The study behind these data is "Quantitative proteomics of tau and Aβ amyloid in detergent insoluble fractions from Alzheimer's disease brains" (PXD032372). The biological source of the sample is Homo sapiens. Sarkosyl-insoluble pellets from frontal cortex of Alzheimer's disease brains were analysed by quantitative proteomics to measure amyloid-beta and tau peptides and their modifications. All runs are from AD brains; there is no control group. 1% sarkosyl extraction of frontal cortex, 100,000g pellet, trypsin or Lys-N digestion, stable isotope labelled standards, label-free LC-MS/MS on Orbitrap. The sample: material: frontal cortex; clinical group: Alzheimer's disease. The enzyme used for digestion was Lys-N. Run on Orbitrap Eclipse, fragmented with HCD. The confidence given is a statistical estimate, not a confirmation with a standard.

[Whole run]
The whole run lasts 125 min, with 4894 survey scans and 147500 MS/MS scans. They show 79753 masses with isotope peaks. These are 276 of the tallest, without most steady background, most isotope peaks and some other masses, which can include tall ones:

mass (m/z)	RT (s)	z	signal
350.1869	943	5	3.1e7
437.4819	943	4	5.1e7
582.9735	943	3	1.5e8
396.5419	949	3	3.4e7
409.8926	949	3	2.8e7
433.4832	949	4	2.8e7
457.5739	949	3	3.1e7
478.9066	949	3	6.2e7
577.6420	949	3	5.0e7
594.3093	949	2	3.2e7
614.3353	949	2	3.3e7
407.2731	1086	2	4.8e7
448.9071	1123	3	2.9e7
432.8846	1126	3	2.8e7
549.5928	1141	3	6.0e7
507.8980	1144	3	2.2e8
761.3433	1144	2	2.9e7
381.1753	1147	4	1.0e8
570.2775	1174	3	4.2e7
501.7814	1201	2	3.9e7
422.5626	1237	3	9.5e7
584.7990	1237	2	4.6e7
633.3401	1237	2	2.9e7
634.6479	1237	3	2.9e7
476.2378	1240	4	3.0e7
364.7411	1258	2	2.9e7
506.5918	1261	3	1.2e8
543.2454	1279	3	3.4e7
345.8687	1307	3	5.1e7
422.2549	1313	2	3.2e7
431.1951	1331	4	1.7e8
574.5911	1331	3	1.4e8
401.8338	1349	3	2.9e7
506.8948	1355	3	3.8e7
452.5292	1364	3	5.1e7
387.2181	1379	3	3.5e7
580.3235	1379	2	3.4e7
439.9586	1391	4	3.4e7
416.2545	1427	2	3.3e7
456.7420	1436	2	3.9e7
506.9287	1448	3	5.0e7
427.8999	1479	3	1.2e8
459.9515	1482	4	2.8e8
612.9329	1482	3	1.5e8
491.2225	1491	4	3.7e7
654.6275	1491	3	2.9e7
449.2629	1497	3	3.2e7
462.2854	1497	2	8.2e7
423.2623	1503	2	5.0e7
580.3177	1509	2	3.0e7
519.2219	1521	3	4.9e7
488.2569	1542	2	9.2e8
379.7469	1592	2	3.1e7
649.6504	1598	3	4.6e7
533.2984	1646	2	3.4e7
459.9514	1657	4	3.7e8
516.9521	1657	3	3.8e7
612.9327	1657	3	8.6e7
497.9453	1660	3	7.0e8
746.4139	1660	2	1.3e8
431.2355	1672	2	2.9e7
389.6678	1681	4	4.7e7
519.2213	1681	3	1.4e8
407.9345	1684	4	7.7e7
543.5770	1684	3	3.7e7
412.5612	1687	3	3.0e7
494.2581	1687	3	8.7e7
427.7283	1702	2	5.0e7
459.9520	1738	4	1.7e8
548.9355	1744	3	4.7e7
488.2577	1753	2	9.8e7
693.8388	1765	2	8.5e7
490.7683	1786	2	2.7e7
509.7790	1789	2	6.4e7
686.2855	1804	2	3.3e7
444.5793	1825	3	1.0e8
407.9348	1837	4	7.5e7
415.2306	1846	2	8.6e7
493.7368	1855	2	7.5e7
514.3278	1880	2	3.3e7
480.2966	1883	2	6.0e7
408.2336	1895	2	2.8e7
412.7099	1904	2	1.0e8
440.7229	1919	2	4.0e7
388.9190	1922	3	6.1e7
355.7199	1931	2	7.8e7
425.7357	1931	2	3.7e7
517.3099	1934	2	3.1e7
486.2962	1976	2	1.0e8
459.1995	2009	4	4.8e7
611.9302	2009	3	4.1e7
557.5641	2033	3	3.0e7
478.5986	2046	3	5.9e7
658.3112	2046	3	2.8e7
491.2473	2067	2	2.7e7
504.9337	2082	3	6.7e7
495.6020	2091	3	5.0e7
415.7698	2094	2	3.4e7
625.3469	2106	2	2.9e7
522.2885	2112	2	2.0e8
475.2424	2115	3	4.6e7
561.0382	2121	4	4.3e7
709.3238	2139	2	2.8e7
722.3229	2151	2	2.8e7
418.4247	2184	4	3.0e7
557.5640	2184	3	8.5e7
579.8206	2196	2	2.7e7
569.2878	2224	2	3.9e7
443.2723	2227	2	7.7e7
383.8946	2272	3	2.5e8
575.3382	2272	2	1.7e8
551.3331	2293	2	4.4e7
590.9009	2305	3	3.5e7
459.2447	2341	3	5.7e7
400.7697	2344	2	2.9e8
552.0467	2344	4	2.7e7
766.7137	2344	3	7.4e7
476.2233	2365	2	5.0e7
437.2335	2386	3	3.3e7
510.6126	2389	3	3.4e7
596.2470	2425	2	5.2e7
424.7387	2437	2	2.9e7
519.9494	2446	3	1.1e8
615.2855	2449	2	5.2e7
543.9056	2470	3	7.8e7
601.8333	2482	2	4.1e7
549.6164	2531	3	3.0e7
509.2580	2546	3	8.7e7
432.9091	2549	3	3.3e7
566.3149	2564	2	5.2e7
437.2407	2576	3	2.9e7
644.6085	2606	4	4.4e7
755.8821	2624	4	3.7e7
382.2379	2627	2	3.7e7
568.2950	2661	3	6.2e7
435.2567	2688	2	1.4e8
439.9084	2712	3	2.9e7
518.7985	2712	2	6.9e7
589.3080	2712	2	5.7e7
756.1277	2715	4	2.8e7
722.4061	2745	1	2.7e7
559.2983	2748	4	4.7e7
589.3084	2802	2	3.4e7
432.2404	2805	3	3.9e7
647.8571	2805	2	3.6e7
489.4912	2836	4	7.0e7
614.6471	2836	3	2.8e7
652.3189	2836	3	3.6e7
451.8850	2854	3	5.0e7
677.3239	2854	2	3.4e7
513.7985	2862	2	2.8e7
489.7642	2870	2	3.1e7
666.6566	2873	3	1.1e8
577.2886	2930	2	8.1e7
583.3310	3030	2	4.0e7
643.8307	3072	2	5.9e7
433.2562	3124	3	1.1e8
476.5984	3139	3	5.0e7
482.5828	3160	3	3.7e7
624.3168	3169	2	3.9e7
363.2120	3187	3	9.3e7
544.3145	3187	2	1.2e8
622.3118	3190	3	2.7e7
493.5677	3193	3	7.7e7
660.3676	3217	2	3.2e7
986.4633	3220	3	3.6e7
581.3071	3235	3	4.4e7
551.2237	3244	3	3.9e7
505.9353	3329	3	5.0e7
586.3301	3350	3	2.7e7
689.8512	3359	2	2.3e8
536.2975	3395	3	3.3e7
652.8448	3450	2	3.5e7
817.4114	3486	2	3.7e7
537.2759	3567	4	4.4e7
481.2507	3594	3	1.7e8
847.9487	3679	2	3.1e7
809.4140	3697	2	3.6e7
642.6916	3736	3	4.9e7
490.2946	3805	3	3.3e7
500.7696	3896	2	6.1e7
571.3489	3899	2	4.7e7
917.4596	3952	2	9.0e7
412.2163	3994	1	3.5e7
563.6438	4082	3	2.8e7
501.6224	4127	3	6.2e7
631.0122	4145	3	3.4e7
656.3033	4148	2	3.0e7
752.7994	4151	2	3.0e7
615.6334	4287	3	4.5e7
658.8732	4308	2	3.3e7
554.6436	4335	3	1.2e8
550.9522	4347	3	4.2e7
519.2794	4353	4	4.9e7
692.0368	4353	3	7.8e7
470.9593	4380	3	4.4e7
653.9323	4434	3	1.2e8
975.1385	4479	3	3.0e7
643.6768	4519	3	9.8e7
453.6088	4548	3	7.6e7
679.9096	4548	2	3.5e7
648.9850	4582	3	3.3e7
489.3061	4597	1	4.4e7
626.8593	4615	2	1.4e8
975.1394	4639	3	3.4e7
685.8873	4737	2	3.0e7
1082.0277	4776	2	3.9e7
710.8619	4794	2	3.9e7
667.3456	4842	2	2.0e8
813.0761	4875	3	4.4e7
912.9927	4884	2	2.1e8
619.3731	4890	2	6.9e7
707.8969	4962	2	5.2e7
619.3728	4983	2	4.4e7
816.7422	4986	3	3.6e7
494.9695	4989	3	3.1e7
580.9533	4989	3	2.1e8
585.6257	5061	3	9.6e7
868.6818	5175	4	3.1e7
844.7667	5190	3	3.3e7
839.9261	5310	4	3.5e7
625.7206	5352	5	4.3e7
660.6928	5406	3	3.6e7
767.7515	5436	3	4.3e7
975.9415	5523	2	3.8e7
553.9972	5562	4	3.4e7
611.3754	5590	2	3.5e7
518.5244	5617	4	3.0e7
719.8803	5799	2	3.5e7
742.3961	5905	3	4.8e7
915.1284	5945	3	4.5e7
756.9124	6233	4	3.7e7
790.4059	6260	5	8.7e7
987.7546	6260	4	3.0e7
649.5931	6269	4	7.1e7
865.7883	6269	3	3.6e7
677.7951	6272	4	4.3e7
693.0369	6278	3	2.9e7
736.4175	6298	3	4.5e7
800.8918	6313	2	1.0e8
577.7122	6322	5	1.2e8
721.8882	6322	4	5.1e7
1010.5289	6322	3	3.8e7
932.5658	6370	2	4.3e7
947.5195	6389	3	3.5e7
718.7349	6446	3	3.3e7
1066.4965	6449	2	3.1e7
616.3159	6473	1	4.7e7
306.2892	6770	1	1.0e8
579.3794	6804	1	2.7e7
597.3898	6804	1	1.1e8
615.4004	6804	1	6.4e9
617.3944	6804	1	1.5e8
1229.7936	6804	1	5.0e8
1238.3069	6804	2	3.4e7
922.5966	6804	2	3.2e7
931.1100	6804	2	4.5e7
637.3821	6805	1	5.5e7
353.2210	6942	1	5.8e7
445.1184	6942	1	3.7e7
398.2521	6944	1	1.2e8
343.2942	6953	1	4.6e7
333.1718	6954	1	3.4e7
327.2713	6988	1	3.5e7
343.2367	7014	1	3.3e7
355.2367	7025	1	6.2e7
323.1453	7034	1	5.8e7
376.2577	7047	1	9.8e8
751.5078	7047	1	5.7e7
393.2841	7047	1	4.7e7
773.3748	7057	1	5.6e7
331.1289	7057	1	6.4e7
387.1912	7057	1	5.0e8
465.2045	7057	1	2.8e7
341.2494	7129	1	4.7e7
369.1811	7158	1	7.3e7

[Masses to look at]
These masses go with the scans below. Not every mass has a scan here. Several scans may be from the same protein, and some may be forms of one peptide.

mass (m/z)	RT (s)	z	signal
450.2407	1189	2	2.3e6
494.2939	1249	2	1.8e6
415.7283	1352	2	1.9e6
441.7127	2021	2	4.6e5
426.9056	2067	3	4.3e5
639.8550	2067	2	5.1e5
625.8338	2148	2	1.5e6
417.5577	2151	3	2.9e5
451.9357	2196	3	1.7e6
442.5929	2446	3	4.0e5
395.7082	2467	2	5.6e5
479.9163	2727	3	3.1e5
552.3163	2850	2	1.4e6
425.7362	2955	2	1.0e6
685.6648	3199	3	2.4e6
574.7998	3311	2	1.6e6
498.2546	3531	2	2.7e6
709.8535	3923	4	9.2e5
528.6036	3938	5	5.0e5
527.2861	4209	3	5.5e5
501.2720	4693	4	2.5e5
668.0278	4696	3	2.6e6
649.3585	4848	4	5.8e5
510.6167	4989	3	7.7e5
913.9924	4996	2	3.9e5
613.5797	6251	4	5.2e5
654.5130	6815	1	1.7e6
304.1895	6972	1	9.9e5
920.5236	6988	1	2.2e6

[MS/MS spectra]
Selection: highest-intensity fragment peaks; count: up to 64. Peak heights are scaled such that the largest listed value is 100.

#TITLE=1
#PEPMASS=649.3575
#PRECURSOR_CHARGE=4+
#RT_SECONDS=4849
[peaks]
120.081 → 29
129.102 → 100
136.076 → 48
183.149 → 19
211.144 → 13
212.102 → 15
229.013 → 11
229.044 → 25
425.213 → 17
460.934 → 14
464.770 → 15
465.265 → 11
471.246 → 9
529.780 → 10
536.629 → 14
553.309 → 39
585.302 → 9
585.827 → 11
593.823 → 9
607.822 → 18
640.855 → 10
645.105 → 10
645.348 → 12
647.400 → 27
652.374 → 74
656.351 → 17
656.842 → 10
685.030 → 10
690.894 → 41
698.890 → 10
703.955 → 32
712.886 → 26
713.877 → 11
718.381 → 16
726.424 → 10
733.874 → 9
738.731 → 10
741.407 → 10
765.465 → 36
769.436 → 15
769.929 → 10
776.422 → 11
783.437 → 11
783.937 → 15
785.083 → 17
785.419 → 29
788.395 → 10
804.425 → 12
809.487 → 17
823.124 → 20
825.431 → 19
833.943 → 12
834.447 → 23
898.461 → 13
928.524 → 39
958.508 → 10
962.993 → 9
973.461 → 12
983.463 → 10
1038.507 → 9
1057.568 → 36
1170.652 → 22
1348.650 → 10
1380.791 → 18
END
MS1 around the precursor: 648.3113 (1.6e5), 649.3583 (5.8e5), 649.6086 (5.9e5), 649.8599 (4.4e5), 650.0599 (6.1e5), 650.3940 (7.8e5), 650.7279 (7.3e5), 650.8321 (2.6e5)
Peptide: KLSITKQDDGGAPILEYIVKYRS (almost certain, 99%)
Annotation: 136.076 imm(Y), 183.149 internal PI-CO, 211.144 internal PI, 425.213 y3, 460.934 y11^3, 464.770 y7^2, 553.309 y4, 585.827 y9^2, 607.822 b12^2, 645.105 parent-NH3^4, 652.374 y5, 656.351 b13^2, 690.894 y11^2, 712.886 b14^2, 718.381 y19^3, 726.424 y12^2, 765.465 y6, 769.436 b15^2, 783.437 y14^2, 783.937 y14^2+i, 785.083 y21^3, 785.419 y21^3+i, 825.431 b16-NH3^2, 833.943 b16^2, 834.447 b16^2+i, 898.461 y16^2, 928.524 y7, 1057.568 y8, 1170.652 y9, 1380.791 y11

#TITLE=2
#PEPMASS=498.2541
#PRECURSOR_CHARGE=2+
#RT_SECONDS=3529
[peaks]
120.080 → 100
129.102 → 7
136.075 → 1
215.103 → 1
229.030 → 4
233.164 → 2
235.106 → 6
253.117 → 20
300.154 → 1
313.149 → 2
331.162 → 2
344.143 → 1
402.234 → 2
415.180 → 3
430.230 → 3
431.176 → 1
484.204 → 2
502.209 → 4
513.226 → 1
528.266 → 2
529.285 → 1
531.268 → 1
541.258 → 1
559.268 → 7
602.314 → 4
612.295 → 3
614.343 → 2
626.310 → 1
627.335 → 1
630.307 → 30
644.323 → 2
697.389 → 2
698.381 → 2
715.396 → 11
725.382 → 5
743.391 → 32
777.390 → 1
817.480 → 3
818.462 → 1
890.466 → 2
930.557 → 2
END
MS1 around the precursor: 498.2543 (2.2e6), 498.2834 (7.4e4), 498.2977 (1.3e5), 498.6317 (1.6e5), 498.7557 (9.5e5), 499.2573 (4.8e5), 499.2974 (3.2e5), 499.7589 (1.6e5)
Peptide: KSDVEAIFS (almost certain, 99%)
Annotation: 120.080 imm(F), 215.103 internal DV, 235.106 y2-H2O, 253.117 y2, 300.154 internal VEA, 313.149 b3-H2O, 331.162 b3, 344.143 internal DVE, 402.234 a4, 415.180 internal DVEA, 430.230 b4, 431.176 internal SDVE, 541.258 b5-H2O, 559.268 b5, 602.314 a6, 612.295 b6-H2O, 630.307 b6, 715.396 a7, 725.382 b7-H2O, 743.391 b7, 890.466 b8

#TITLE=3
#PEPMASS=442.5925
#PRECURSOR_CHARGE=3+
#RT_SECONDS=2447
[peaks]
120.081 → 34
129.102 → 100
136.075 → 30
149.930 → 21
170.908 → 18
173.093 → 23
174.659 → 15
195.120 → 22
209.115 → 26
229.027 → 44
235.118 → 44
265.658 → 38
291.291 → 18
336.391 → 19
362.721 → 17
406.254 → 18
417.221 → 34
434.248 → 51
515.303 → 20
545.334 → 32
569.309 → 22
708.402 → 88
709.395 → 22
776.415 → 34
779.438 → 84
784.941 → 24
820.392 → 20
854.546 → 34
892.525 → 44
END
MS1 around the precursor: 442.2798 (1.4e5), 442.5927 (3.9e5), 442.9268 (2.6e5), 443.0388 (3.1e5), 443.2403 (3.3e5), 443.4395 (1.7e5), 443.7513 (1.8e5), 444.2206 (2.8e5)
Peptide: KAPHLAYLRTGV (highly likely, 90%)
Annotation: 136.075 imm(Y), 209.115 b4-NH3^2, 235.118 internal PH, 265.658 b5-NH3^2, 406.254 a4, 417.221 b4-NH3, 434.248 b4, 515.303 y9^2, 545.334 y5, 708.402 y6, 779.438 y7, 892.525 y8

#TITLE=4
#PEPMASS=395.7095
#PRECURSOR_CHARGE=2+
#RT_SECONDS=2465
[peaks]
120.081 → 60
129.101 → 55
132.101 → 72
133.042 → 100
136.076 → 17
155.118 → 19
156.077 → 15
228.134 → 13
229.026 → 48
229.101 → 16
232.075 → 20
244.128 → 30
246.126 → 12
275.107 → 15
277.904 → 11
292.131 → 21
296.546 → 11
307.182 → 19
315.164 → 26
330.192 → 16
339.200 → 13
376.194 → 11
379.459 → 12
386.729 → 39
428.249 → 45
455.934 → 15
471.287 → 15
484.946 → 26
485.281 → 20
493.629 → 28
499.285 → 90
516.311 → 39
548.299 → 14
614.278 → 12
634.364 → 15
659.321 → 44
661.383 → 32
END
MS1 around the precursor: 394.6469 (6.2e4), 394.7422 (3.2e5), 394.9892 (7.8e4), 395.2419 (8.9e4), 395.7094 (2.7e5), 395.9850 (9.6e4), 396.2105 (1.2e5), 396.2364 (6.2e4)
Peptide: KDLAAC[Carbamidomethyl]I (about even, 55%); else DKLAAC[Carbamidomethyl]L (less likely, 20%)
Annotation (best match): 132.101 y1, 133.042 imm(C(cam)), 244.128 b2, 292.131 y2, 339.200 b3-H2O, 428.249 b4, 471.287 a5, 499.285 b5, 659.321 b6

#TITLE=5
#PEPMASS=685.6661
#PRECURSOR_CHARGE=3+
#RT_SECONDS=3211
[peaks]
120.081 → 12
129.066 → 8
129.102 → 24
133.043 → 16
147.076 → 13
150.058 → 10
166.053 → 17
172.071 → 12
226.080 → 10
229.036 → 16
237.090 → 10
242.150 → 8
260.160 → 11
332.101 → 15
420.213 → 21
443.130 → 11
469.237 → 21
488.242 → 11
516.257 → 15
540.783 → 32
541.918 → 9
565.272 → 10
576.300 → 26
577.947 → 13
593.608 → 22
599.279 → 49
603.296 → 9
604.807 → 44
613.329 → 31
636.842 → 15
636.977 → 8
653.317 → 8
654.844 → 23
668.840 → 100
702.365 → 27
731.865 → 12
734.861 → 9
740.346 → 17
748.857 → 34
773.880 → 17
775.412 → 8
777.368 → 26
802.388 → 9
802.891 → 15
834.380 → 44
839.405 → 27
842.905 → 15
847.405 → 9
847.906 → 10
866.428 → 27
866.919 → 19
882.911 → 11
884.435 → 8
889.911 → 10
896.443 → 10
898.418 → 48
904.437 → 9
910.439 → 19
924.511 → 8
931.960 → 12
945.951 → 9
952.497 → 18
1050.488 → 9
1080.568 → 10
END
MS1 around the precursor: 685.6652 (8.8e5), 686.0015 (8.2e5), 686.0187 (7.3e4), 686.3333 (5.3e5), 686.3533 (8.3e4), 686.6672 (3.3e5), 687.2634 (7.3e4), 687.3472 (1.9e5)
Peptide: KEIQGNSTFPNNFGFNIQ (about even, 60%)
Annotation: 120.081 imm(F), 129.066 y1-H2O, 147.076 y1, 242.150 y2-H2O, 260.160 y2, 653.317 b6-NH3, 740.346 b7-NH3, 839.405 y7, 889.911 b16-NH3^2, 898.418 b16^2, 945.951 b17-H2O^2, 1050.488 y9

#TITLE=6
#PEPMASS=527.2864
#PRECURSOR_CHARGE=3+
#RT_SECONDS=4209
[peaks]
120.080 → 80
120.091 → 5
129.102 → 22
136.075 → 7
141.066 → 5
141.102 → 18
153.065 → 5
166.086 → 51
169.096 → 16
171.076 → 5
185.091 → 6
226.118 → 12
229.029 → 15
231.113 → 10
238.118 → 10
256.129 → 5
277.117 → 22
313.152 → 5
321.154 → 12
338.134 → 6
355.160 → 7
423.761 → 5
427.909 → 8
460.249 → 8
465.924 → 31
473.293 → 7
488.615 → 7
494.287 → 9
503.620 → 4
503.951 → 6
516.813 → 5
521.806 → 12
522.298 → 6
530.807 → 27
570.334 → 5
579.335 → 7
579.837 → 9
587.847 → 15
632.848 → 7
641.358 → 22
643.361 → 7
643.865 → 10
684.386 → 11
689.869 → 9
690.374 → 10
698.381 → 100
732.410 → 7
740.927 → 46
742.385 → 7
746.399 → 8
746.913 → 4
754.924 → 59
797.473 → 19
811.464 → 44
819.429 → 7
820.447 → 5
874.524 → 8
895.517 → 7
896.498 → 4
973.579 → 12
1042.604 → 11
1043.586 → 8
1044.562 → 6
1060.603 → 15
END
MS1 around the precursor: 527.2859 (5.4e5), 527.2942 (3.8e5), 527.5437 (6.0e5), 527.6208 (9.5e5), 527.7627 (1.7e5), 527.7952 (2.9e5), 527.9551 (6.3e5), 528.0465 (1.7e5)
Peptide: KLTFREVVSPQEF (almost certain, 99%)
Annotation: 120.080 imm(F), 166.086 y1, 277.117 y2-H2O, 313.152 internal SPQ, 355.160 internal PQE, 521.806 b9-H2O^2, 522.298 b9-NH3^2, 530.807 b9^2, 570.334 b10-H2O^2, 579.335 b10^2, 579.837 b10^2+i, 643.361 b11^2, 643.865 b11^2+i, 874.524 b7, 973.579 b8, 1042.604 b9-H2O, 1043.586 b9-NH3, 1060.603 b9

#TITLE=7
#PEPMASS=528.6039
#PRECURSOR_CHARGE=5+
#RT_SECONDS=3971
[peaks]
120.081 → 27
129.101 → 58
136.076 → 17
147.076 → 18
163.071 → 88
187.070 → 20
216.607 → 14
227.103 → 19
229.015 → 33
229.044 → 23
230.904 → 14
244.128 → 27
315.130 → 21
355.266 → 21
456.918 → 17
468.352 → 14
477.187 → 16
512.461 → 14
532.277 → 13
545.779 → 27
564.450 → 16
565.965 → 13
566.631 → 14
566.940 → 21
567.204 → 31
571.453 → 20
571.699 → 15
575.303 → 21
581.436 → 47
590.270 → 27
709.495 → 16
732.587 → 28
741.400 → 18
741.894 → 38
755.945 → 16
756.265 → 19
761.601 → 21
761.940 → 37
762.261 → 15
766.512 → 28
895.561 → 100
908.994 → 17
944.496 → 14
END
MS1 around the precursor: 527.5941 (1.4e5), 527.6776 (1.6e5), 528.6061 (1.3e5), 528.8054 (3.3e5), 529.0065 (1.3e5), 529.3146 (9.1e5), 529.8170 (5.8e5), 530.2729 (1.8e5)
Peptide: unidentified

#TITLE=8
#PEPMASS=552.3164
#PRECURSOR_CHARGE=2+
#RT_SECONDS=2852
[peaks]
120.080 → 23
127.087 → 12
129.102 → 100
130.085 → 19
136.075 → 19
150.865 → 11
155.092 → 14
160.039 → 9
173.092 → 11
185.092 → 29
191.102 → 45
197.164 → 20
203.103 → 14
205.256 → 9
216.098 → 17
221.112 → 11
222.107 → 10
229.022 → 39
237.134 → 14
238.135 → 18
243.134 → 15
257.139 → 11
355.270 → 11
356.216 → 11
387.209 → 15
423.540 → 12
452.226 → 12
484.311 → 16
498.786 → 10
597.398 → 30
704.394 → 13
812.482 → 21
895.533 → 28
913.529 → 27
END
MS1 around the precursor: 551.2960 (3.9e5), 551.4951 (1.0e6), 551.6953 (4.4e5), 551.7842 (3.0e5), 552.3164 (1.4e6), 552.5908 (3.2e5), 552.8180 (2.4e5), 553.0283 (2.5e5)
Peptide: KIIELSQTTA (almost certain, 99%)
Annotation: 173.092 y2-H2O, 191.102 y2, 355.270 b3, 356.216 internal IIE, 484.311 b4, 498.786 b9-H2O^2, 597.398 b5, 812.482 b7, 895.533 b8-H2O, 913.529 b8

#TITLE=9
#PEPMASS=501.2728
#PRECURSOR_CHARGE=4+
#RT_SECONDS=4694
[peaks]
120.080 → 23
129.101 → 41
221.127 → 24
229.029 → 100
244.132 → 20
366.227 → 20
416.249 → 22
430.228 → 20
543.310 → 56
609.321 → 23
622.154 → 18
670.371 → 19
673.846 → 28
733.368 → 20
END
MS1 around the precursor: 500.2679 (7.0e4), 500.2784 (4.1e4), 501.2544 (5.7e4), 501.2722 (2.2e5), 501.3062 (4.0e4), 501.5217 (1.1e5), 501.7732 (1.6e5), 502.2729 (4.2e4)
Peptide: KVDSLLENLEKIEKEQS (highly likely, 90%)
Annotation: 430.228 b4, 543.310 b5, 609.321 y10^2, 673.846 y11^2, 733.368 y6

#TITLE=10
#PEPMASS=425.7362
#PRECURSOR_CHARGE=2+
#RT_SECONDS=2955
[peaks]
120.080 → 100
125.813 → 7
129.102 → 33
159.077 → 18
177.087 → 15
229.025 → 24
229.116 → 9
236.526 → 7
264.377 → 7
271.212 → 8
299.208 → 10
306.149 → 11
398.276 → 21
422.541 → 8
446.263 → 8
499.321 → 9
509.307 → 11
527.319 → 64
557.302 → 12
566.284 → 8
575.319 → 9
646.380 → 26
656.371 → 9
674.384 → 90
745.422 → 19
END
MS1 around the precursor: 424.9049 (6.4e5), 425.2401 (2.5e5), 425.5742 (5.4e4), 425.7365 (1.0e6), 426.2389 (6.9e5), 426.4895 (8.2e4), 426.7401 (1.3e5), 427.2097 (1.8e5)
Peptide: KGIVEFAS (almost certain, 99%)
Annotation: 120.080 imm(F), 159.077 y2-H2O, 177.087 y2, 229.116 internal VE, 271.212 a3, 299.208 b3, 306.149 y3-H2O, 398.276 b4, 499.321 a5, 509.307 b5-H2O, 527.319 b5, 656.371 b6-H2O, 674.384 b6, 745.422 b7

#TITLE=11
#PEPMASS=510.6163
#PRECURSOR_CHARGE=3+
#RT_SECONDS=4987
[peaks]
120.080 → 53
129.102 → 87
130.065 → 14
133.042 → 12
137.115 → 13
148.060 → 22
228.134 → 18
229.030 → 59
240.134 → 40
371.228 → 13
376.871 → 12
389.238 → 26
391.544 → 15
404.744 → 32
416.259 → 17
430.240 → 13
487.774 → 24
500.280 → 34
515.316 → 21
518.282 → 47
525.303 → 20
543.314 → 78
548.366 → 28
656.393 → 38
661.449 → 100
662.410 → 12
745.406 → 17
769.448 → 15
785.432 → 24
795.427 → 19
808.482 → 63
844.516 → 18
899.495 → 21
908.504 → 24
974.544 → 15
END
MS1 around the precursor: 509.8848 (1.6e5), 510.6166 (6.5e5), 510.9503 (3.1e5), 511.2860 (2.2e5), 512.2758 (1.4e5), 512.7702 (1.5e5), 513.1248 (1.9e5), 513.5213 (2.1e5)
Peptide: KVDSLLENLEKIE (almost certain, 99%)
Annotation: 148.060 y1, 371.228 y3-H2O, 389.238 y3, 515.316 a5, 518.282 y4, 525.303 b5-H2O, 543.314 b5, 656.393 b6, 745.406 y6, 785.432 b7

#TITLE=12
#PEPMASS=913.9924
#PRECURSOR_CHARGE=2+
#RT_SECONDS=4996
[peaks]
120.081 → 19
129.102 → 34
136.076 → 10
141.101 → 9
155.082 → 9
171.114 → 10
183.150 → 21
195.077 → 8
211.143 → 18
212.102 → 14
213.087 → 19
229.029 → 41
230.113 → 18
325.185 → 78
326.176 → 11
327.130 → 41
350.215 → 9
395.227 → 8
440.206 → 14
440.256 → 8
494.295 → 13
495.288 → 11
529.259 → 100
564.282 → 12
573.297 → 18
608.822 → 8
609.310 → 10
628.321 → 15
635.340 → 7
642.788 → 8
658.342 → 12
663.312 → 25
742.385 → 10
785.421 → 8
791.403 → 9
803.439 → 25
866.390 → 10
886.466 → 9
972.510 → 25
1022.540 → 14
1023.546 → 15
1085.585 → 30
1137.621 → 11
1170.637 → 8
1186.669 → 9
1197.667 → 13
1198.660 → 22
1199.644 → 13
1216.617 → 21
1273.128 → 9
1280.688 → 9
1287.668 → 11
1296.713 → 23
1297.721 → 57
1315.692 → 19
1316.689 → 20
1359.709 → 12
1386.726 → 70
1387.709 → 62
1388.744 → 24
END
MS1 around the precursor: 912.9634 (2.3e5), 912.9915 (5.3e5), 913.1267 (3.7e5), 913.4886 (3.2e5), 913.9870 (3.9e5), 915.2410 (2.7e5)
Peptide: none found

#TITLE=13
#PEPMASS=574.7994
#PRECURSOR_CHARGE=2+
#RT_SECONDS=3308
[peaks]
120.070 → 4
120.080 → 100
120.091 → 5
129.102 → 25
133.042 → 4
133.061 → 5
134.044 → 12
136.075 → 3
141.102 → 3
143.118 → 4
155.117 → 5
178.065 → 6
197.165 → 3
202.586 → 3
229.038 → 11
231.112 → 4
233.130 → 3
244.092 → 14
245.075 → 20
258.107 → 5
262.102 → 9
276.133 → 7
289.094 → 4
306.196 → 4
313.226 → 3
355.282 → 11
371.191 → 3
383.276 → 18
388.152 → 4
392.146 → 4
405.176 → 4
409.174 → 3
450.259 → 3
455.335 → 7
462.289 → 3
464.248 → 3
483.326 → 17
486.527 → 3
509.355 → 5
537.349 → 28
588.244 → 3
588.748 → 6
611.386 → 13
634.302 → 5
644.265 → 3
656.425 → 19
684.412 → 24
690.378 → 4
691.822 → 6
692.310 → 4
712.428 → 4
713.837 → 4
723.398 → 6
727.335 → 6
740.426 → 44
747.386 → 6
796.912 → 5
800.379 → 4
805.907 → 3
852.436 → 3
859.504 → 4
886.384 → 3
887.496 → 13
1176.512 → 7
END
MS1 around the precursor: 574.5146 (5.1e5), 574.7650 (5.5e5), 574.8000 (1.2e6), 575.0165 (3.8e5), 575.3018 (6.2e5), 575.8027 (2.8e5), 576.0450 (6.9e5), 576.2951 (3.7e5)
Peptide: KLAGIQEFQD (almost certain, 99%)
Annotation: 120.080 imm(F), 134.044 y1, 244.092 y2-H2O, 245.075 y2-NH3, 258.107 internal QE, 262.102 y2, 276.133 internal FQ, 306.196 b6^2, 313.226 b3, 371.191 internal IQE, 392.146 y3-NH3, 405.176 internal QEF, 409.174 y3, 455.335 a5, 483.326 b5, 611.386 b6, 712.428 a7, 723.398 b7-NH3, 740.426 b7, 859.504 a8, 887.496 b8

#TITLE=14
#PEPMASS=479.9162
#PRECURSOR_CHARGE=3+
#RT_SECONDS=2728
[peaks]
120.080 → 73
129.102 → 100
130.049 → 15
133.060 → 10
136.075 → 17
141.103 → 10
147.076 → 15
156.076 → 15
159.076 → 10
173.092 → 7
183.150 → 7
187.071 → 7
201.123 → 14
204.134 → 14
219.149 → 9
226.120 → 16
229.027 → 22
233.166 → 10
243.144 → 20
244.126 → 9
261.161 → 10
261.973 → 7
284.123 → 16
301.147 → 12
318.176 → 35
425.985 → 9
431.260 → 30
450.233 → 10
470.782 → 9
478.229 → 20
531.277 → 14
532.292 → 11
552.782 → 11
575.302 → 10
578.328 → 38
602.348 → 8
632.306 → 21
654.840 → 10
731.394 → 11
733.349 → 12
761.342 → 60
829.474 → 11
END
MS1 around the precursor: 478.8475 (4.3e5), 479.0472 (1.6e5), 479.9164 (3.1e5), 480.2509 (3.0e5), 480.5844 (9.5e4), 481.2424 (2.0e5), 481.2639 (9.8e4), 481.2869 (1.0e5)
Peptide: KYGEPGEVFINKG (almost certain, 99%)
Annotation: 120.080 imm(F), 136.075 imm(Y), 159.076 internal GE-CO, 187.071 internal GE, 204.134 y2, 233.166 internal FI-CO, 243.144 internal NK, 261.161 internal FI, 284.123 internal GEP, 301.147 y3-NH3, 318.176 y3, 431.260 y4, 450.233 a4, 478.229 b4, 578.328 y5, 632.306 b6, 733.349 a7, 761.342 b7

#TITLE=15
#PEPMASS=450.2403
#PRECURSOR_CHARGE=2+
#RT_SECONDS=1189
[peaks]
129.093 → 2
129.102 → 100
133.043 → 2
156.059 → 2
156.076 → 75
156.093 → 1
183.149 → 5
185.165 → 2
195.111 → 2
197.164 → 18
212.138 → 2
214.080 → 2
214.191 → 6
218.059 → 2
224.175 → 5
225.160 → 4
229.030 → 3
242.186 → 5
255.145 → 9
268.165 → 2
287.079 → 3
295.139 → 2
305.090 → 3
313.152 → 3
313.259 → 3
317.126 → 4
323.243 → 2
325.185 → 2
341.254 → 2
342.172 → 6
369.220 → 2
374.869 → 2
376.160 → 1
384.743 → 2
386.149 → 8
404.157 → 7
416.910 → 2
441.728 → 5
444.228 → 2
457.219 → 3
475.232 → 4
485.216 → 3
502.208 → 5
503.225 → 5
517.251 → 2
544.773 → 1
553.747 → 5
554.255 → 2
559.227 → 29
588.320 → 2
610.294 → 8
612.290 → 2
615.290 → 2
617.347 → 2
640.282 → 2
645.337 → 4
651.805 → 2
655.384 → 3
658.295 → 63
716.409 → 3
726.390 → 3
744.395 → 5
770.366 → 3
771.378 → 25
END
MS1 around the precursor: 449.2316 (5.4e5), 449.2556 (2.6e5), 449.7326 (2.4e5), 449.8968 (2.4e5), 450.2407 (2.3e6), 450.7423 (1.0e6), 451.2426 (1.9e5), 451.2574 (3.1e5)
Peptide: KIVGC[Carbamidomethyl]SVH (almost certain, 99%)
Annotation: 133.043 imm(C(cam)), 156.076 y1, 214.191 a2, 218.059 internal GC[Carbamidomethyl], 224.175 b2-H2O, 225.160 b2-NH3, 242.186 b2, 255.145 y2, 287.079 internal GC[Carbamidomethyl]S-H2O, 305.090 internal GC[Carbamidomethyl]S, 313.259 a3, 317.126 internal VGC[Carbamidomethyl], 323.243 b3-H2O, 341.254 b3, 342.172 y3, 404.157 internal VGC[Carbamidomethyl]S, 441.728 parent-NH3^2, 502.208 y4, 559.227 y5, 640.282 y6-H2O, 645.337 b6, 658.295 y6, 726.390 b7-H2O, 771.378 y7

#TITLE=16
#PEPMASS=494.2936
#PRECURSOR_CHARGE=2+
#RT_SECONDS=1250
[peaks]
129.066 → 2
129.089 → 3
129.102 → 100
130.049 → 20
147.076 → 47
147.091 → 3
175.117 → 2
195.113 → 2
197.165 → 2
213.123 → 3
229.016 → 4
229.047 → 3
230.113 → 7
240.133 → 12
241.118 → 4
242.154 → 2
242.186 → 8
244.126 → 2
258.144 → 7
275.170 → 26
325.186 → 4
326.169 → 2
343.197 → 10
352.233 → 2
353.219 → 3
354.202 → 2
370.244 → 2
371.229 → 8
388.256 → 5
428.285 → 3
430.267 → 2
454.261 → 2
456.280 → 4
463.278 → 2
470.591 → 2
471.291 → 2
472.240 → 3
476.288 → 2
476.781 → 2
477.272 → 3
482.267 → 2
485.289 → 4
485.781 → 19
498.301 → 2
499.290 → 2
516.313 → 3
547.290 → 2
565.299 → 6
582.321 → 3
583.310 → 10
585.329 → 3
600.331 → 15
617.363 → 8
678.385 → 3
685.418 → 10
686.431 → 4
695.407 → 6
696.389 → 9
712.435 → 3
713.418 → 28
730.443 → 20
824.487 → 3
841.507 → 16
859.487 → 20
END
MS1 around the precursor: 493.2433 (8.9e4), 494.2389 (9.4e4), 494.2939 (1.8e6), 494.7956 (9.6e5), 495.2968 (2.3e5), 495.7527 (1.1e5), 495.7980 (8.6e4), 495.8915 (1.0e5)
Peptide: KELTQIKQ (almost certain, 99%)
Annotation: 129.066 y1-H2O, 130.049 y1-NH3, 147.076 y1, 230.113 internal TQ, 240.133 b2-H2O, 241.118 b2-NH3, 242.186 internal IK, 258.144 b2, 275.170 y2, 325.186 internal LTQ-H2O, 343.197 internal LTQ, 353.219 b3-H2O, 354.202 b3-NH3, 370.244 y3-H2O, 371.229 b3, 388.256 y3, 454.261 b4-H2O, 456.280 internal LTQI, 471.291 internal TQIK, 472.240 internal ELTQ, 485.289 parent-H2O^2, 485.781 parent-NH3^2, 498.301 y4-H2O, 499.290 y4-NH3, 516.313 y4, 582.321 b5-H2O, 583.310 b5-NH3, 600.331 b5, 617.363 y5, 685.418 a6, 695.407 b6-H2O, 696.389 b6-NH3, 712.435 y6-H2O, 713.418 b6, 730.443 y6, 824.487 b7-NH3, 841.507 b7, 859.487 y7

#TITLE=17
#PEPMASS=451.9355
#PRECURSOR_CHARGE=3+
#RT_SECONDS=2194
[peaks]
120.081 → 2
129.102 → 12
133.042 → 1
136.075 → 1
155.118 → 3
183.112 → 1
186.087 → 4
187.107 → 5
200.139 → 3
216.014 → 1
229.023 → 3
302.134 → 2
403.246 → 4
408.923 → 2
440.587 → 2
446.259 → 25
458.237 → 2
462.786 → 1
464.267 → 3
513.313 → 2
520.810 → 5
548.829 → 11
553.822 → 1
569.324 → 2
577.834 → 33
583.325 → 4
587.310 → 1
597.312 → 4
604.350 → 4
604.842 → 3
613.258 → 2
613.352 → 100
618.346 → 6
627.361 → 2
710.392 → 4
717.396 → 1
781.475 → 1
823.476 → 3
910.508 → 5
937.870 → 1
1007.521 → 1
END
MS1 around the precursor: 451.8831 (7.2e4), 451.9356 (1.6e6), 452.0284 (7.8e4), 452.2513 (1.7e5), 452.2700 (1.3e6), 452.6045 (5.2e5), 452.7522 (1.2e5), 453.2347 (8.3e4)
Peptide: KANLSLLRRPGE (almost certain, 99%)
Annotation: 183.112 b2-NH3, 186.087 internal AN, 200.139 b2, 302.134 y3, 446.259 parent-NH3^3, 458.237 y4, 464.267 y8^2, 520.810 y9^2, 569.324 y10-NH3^2, 577.834 y10^2, 597.312 y5-NH3, 604.350 y11-H2O^2, 604.842 y11-NH3^2, 613.352 y11^2, 710.392 y6-NH3, 823.476 y7-NH3, 910.508 y8-NH3

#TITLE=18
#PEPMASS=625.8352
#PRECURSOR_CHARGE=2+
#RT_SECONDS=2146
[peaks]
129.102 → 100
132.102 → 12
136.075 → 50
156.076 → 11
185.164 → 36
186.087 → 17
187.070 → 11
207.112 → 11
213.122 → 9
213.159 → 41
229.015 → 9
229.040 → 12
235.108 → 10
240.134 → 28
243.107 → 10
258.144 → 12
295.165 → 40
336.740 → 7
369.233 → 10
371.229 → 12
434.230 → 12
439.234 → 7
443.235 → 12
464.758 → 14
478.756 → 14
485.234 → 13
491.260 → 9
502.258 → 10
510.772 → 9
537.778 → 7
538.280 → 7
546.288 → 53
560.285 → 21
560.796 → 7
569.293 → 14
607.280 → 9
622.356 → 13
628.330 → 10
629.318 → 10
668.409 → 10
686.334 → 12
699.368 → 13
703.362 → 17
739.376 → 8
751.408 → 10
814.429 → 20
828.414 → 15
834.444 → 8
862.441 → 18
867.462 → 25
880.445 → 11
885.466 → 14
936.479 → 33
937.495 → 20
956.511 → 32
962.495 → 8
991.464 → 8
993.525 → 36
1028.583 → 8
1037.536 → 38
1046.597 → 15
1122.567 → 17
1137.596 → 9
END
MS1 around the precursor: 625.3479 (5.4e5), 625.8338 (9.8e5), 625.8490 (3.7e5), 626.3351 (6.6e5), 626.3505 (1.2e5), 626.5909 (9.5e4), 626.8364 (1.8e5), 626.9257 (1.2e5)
Peptide: KELEEGKAAYL (almost certain, 99%)
Annotation: 132.102 y1, 136.075 imm(Y), 240.134 b2-H2O, 258.144 b2, 295.165 y2, 371.229 b3, 434.230 b8-H2O^2, 443.235 b8^2, 478.756 b9^2, 560.285 b10^2, 622.356 y6, 629.318 b5, 686.334 b6, 814.429 b7, 867.462 b8-H2O, 880.445 y8, 885.466 b8, 956.511 b9, 993.525 y9, 1122.567 y10

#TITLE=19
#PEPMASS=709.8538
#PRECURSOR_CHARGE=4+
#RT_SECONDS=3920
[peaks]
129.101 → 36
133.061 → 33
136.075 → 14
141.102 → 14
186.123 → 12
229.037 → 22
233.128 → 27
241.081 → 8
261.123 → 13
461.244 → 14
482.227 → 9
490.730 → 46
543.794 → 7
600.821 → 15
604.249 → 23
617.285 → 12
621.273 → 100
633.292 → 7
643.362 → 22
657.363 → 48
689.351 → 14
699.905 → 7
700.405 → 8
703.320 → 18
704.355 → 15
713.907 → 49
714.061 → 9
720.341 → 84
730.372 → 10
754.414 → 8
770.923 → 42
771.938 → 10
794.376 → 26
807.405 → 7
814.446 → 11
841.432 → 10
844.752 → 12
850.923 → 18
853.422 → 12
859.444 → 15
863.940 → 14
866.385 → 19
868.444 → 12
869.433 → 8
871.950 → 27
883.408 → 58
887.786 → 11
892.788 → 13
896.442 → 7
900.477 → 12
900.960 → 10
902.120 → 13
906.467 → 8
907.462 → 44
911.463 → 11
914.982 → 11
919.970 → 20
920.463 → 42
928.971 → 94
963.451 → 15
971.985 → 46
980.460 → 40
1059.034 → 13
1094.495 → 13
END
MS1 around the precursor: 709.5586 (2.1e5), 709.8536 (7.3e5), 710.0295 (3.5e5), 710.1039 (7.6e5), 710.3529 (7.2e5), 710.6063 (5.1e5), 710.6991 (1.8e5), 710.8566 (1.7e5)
Peptide: KGSNTELTVRNIINSDGGPYVC[Carbamidomethyl]RATN (almost certain, 99%)
Annotation: 133.061 y1, 136.075 imm(Y), 186.123 b2, 233.128 internal PY-CO, 261.123 internal PY, 461.244 y4, 482.227 y8-NH3^2, 490.730 y8^2, 543.794 b10^2, 600.821 b11^2, 604.249 y5-NH3, 617.285 b6, 621.273 y5, 657.363 b12^2, 703.320 y6-NH3, 713.907 b13^2, 720.341 y6, 730.372 b7, 770.923 b14^2, 814.446 b15^2, 844.752 b23^3, 866.385 y7-NH3, 868.444 b24^3, 871.950 b16^2, 883.408 y7, 900.477 b17^2, 902.120 b25^3, 919.970 b18-H2O^2, 920.463 b18-NH3^2, 928.971 b18^2, 963.451 y8-NH3, 980.460 y8, 1059.034 b20^2, 1094.495 y10

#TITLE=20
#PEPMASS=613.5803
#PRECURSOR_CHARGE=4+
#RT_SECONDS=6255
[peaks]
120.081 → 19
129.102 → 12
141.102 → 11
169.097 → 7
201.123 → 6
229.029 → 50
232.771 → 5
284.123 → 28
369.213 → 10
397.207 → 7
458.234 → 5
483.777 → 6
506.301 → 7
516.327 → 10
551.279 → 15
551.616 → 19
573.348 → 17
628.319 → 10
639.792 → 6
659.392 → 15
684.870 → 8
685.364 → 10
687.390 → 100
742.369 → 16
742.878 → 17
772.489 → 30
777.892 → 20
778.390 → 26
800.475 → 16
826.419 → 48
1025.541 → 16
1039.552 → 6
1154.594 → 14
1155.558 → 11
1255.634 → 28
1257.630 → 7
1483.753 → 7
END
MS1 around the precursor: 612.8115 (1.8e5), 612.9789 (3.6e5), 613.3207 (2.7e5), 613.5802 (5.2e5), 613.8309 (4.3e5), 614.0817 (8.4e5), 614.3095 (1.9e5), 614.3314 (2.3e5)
Peptide: RLFVGNLPADITEDEFKRLFA (almost certain, 99%)
Annotation: 120.081 imm(F), 141.102 internal PA-CO, 169.097 internal PA, 284.123 internal PAD, 397.207 internal LPAD, 506.301 y4, 516.327 b4, 551.279 y14^3, 551.616 y14^3+i, 573.348 b5, 628.319 y10^2, 684.870 y11^2, 687.390 b6, 742.369 y12^2, 742.878 y12^2+i, 777.892 y13^2, 778.390 y13^2+i, 800.475 b7, 826.419 y14^2, 1025.541 y8, 1154.594 y9, 1255.634 y10, 1483.753 y12

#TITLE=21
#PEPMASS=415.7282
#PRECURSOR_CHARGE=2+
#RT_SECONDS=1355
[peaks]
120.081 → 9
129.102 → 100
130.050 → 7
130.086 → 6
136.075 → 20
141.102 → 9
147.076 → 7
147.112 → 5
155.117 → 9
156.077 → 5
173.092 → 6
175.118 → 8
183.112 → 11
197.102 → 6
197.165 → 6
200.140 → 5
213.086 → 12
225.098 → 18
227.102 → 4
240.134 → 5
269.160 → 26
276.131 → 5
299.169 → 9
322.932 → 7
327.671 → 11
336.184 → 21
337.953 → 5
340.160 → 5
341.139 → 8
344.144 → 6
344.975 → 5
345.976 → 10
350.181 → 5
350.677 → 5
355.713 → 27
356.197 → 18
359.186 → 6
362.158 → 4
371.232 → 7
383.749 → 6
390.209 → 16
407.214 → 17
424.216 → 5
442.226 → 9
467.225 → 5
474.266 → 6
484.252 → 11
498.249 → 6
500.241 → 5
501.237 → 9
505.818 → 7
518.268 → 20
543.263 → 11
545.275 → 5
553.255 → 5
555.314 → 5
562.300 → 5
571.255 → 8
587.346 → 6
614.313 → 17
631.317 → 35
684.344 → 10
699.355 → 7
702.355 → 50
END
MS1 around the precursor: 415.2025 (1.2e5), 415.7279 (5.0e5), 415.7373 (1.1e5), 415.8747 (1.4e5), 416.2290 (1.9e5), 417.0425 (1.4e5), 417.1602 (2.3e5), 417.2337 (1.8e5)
Peptide: KAFQSHL (almost certain, 98%)
Annotation: 120.081 imm(F), 183.112 b2-NH3, 200.140 b2, 269.160 y2, 350.181 b6^2, 356.197 y3, 407.214 parent-NH3^2, 467.225 y4-NH3, 484.252 y4, 545.275 b5-NH3, 562.300 b5, 631.317 y5, 684.344 y6-H2O, 699.355 b6, 702.355 y6

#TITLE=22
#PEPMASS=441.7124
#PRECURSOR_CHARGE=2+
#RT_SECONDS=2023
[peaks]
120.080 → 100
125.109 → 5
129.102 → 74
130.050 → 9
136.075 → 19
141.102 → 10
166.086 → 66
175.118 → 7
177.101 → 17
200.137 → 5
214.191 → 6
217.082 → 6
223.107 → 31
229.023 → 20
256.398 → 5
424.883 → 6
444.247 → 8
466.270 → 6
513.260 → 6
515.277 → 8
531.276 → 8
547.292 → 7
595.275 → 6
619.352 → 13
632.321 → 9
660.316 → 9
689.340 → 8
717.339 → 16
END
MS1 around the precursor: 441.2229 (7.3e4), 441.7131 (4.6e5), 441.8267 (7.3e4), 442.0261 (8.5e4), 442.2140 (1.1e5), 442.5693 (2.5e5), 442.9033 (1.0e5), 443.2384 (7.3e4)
Peptide: KISDSEGF (almost certain, 99%)
Annotation: 120.080 imm(F), 166.086 y1, 214.191 a2, 217.082 internal SE, 223.107 y2, 444.247 b4, 513.260 b5-H2O, 531.276 b5, 632.321 a6, 660.316 b6, 689.340 a7, 717.339 b7

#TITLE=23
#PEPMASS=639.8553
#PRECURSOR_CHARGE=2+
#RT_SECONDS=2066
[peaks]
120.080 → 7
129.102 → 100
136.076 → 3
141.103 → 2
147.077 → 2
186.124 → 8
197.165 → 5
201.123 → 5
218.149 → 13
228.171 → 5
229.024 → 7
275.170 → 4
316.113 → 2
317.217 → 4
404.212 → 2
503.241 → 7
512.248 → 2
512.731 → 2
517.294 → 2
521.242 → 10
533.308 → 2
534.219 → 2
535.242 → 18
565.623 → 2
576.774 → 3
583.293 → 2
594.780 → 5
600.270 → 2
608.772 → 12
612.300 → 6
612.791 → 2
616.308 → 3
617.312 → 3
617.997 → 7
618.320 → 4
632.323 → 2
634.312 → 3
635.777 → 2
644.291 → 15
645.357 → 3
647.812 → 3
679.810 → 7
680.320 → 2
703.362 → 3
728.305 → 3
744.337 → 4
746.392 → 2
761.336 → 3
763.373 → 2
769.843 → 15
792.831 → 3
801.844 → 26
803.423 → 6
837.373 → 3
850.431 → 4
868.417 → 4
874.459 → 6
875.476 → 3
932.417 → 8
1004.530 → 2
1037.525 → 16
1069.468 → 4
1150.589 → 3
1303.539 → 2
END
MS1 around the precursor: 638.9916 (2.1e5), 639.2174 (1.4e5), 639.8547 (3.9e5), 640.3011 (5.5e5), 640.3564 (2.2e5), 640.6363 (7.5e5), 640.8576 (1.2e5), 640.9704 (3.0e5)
Peptide: KIYAGTGALEGKA (almost certain, 99%)
Annotation: 136.076 imm(Y), 201.123 y2-NH3, 218.149 y2, 275.170 y3, 404.212 y4, 517.294 y5, 533.308 b5, 645.357 y7, 746.392 y8, 803.423 y9, 874.459 y10, 1004.530 b10, 1037.525 y11, 1150.589 y12
Likely interfering peptide: KGNAM[Oxidation]VEEGHFAAEDVKA [z=3] - 186.124 b2, 317.217 y3, 632.323 y6, 703.362 y7, 850.431 y8, 1069.468 b10

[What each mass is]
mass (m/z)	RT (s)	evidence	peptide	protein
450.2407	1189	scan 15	KIVGC[Carbamidomethyl]SVH	HNRNPC (or a close relative)
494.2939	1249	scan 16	KELTQIKQ	HNRNPC
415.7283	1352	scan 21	KAFQSHL	SYNJ1
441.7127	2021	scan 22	KISDSEGF	SFPQ
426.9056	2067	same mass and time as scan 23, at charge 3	KIYAGTGALEGKA	SYNJ1
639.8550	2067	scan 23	KIYAGTGALEGKA	SYNJ1
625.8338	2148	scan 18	KELEEGKAAYL	NCAM2
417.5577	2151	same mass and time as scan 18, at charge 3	KELEEGKAAYL	NCAM2
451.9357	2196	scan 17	KANLSLLRRPGE	SFPQ
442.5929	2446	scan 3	KAPHLAYLRTGV	ACAT2
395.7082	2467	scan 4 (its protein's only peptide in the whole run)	KDLAAC[Carbamidomethyl]I (uncertain)	IDH1, if the peptide is right (rests on one peptide)
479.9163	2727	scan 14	KYGEPGEVFINKG	SFPQ
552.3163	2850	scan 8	KIIELSQTTA	NCAM2
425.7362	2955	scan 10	KGIVEFAS	SFPQ
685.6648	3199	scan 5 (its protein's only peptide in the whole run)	KEIQGNSTFPNNFGFNIQ (uncertain)	PCDHB13, if the peptide is right (rests on one peptide)
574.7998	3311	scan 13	KLAGIQEFQD	SYNJ1
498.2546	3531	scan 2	KSDVEAIFS	HNRNPC (or a close relative)
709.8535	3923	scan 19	KGSNTELTVRNIINSDGGPYVC[Carbamidomethyl]RATN	NCAM2
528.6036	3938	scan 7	no label	-
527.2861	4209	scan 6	KLTFREVVSPQEF	NCAM2
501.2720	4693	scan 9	KVDSLLENLEKIEKEQS	HNRNPC (or a close relative)
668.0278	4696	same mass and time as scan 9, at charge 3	KVDSLLENLEKIEKEQS	HNRNPC (or a close relative)
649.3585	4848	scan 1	KLSITKQDDGGAPILEYIVKYRS	NCAM2
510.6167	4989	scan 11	KVDSLLENLEKIE	HNRNPC (or a close relative)
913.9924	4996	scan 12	no label	-
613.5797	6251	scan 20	RLFVGNLPADITEDEFKRLFA	SFPQ
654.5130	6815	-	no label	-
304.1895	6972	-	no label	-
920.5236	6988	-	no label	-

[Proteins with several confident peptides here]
- Scans 1, 6, 8, 18 and 19: 5 peptides of Neural cell adhesion molecule 2 (NCAM2, O15394). These scans cover residues 114-126, 260-285, 503-512, 610-632 and 751-761 of its 837 residues.
- Scans 2, 9, 11, 15 and 16: 5 peptides of Heterogeneous nuclear ribonucleoproteins C1/C2 (HNRNPC, P07910). These scans cover residues 30-38, 42-49 and 198-222 of its 306 residues. 4 of the peptides could also come from a close relative.
- Scans 10, 14, 17, 20 and 22: 5 peptides of Splicing factor, proline- and glutamine-rich (SFPQ, P23246). These scans cover residues 271-290, 298-331 and 413-420 of its 707 residues.
- Scans 13, 21 and 23: 3 peptides of Synaptojanin-1 (SYNJ1, O43426). These scans cover residues 313-319, 438-450 and 567-576 of its 1573 residues.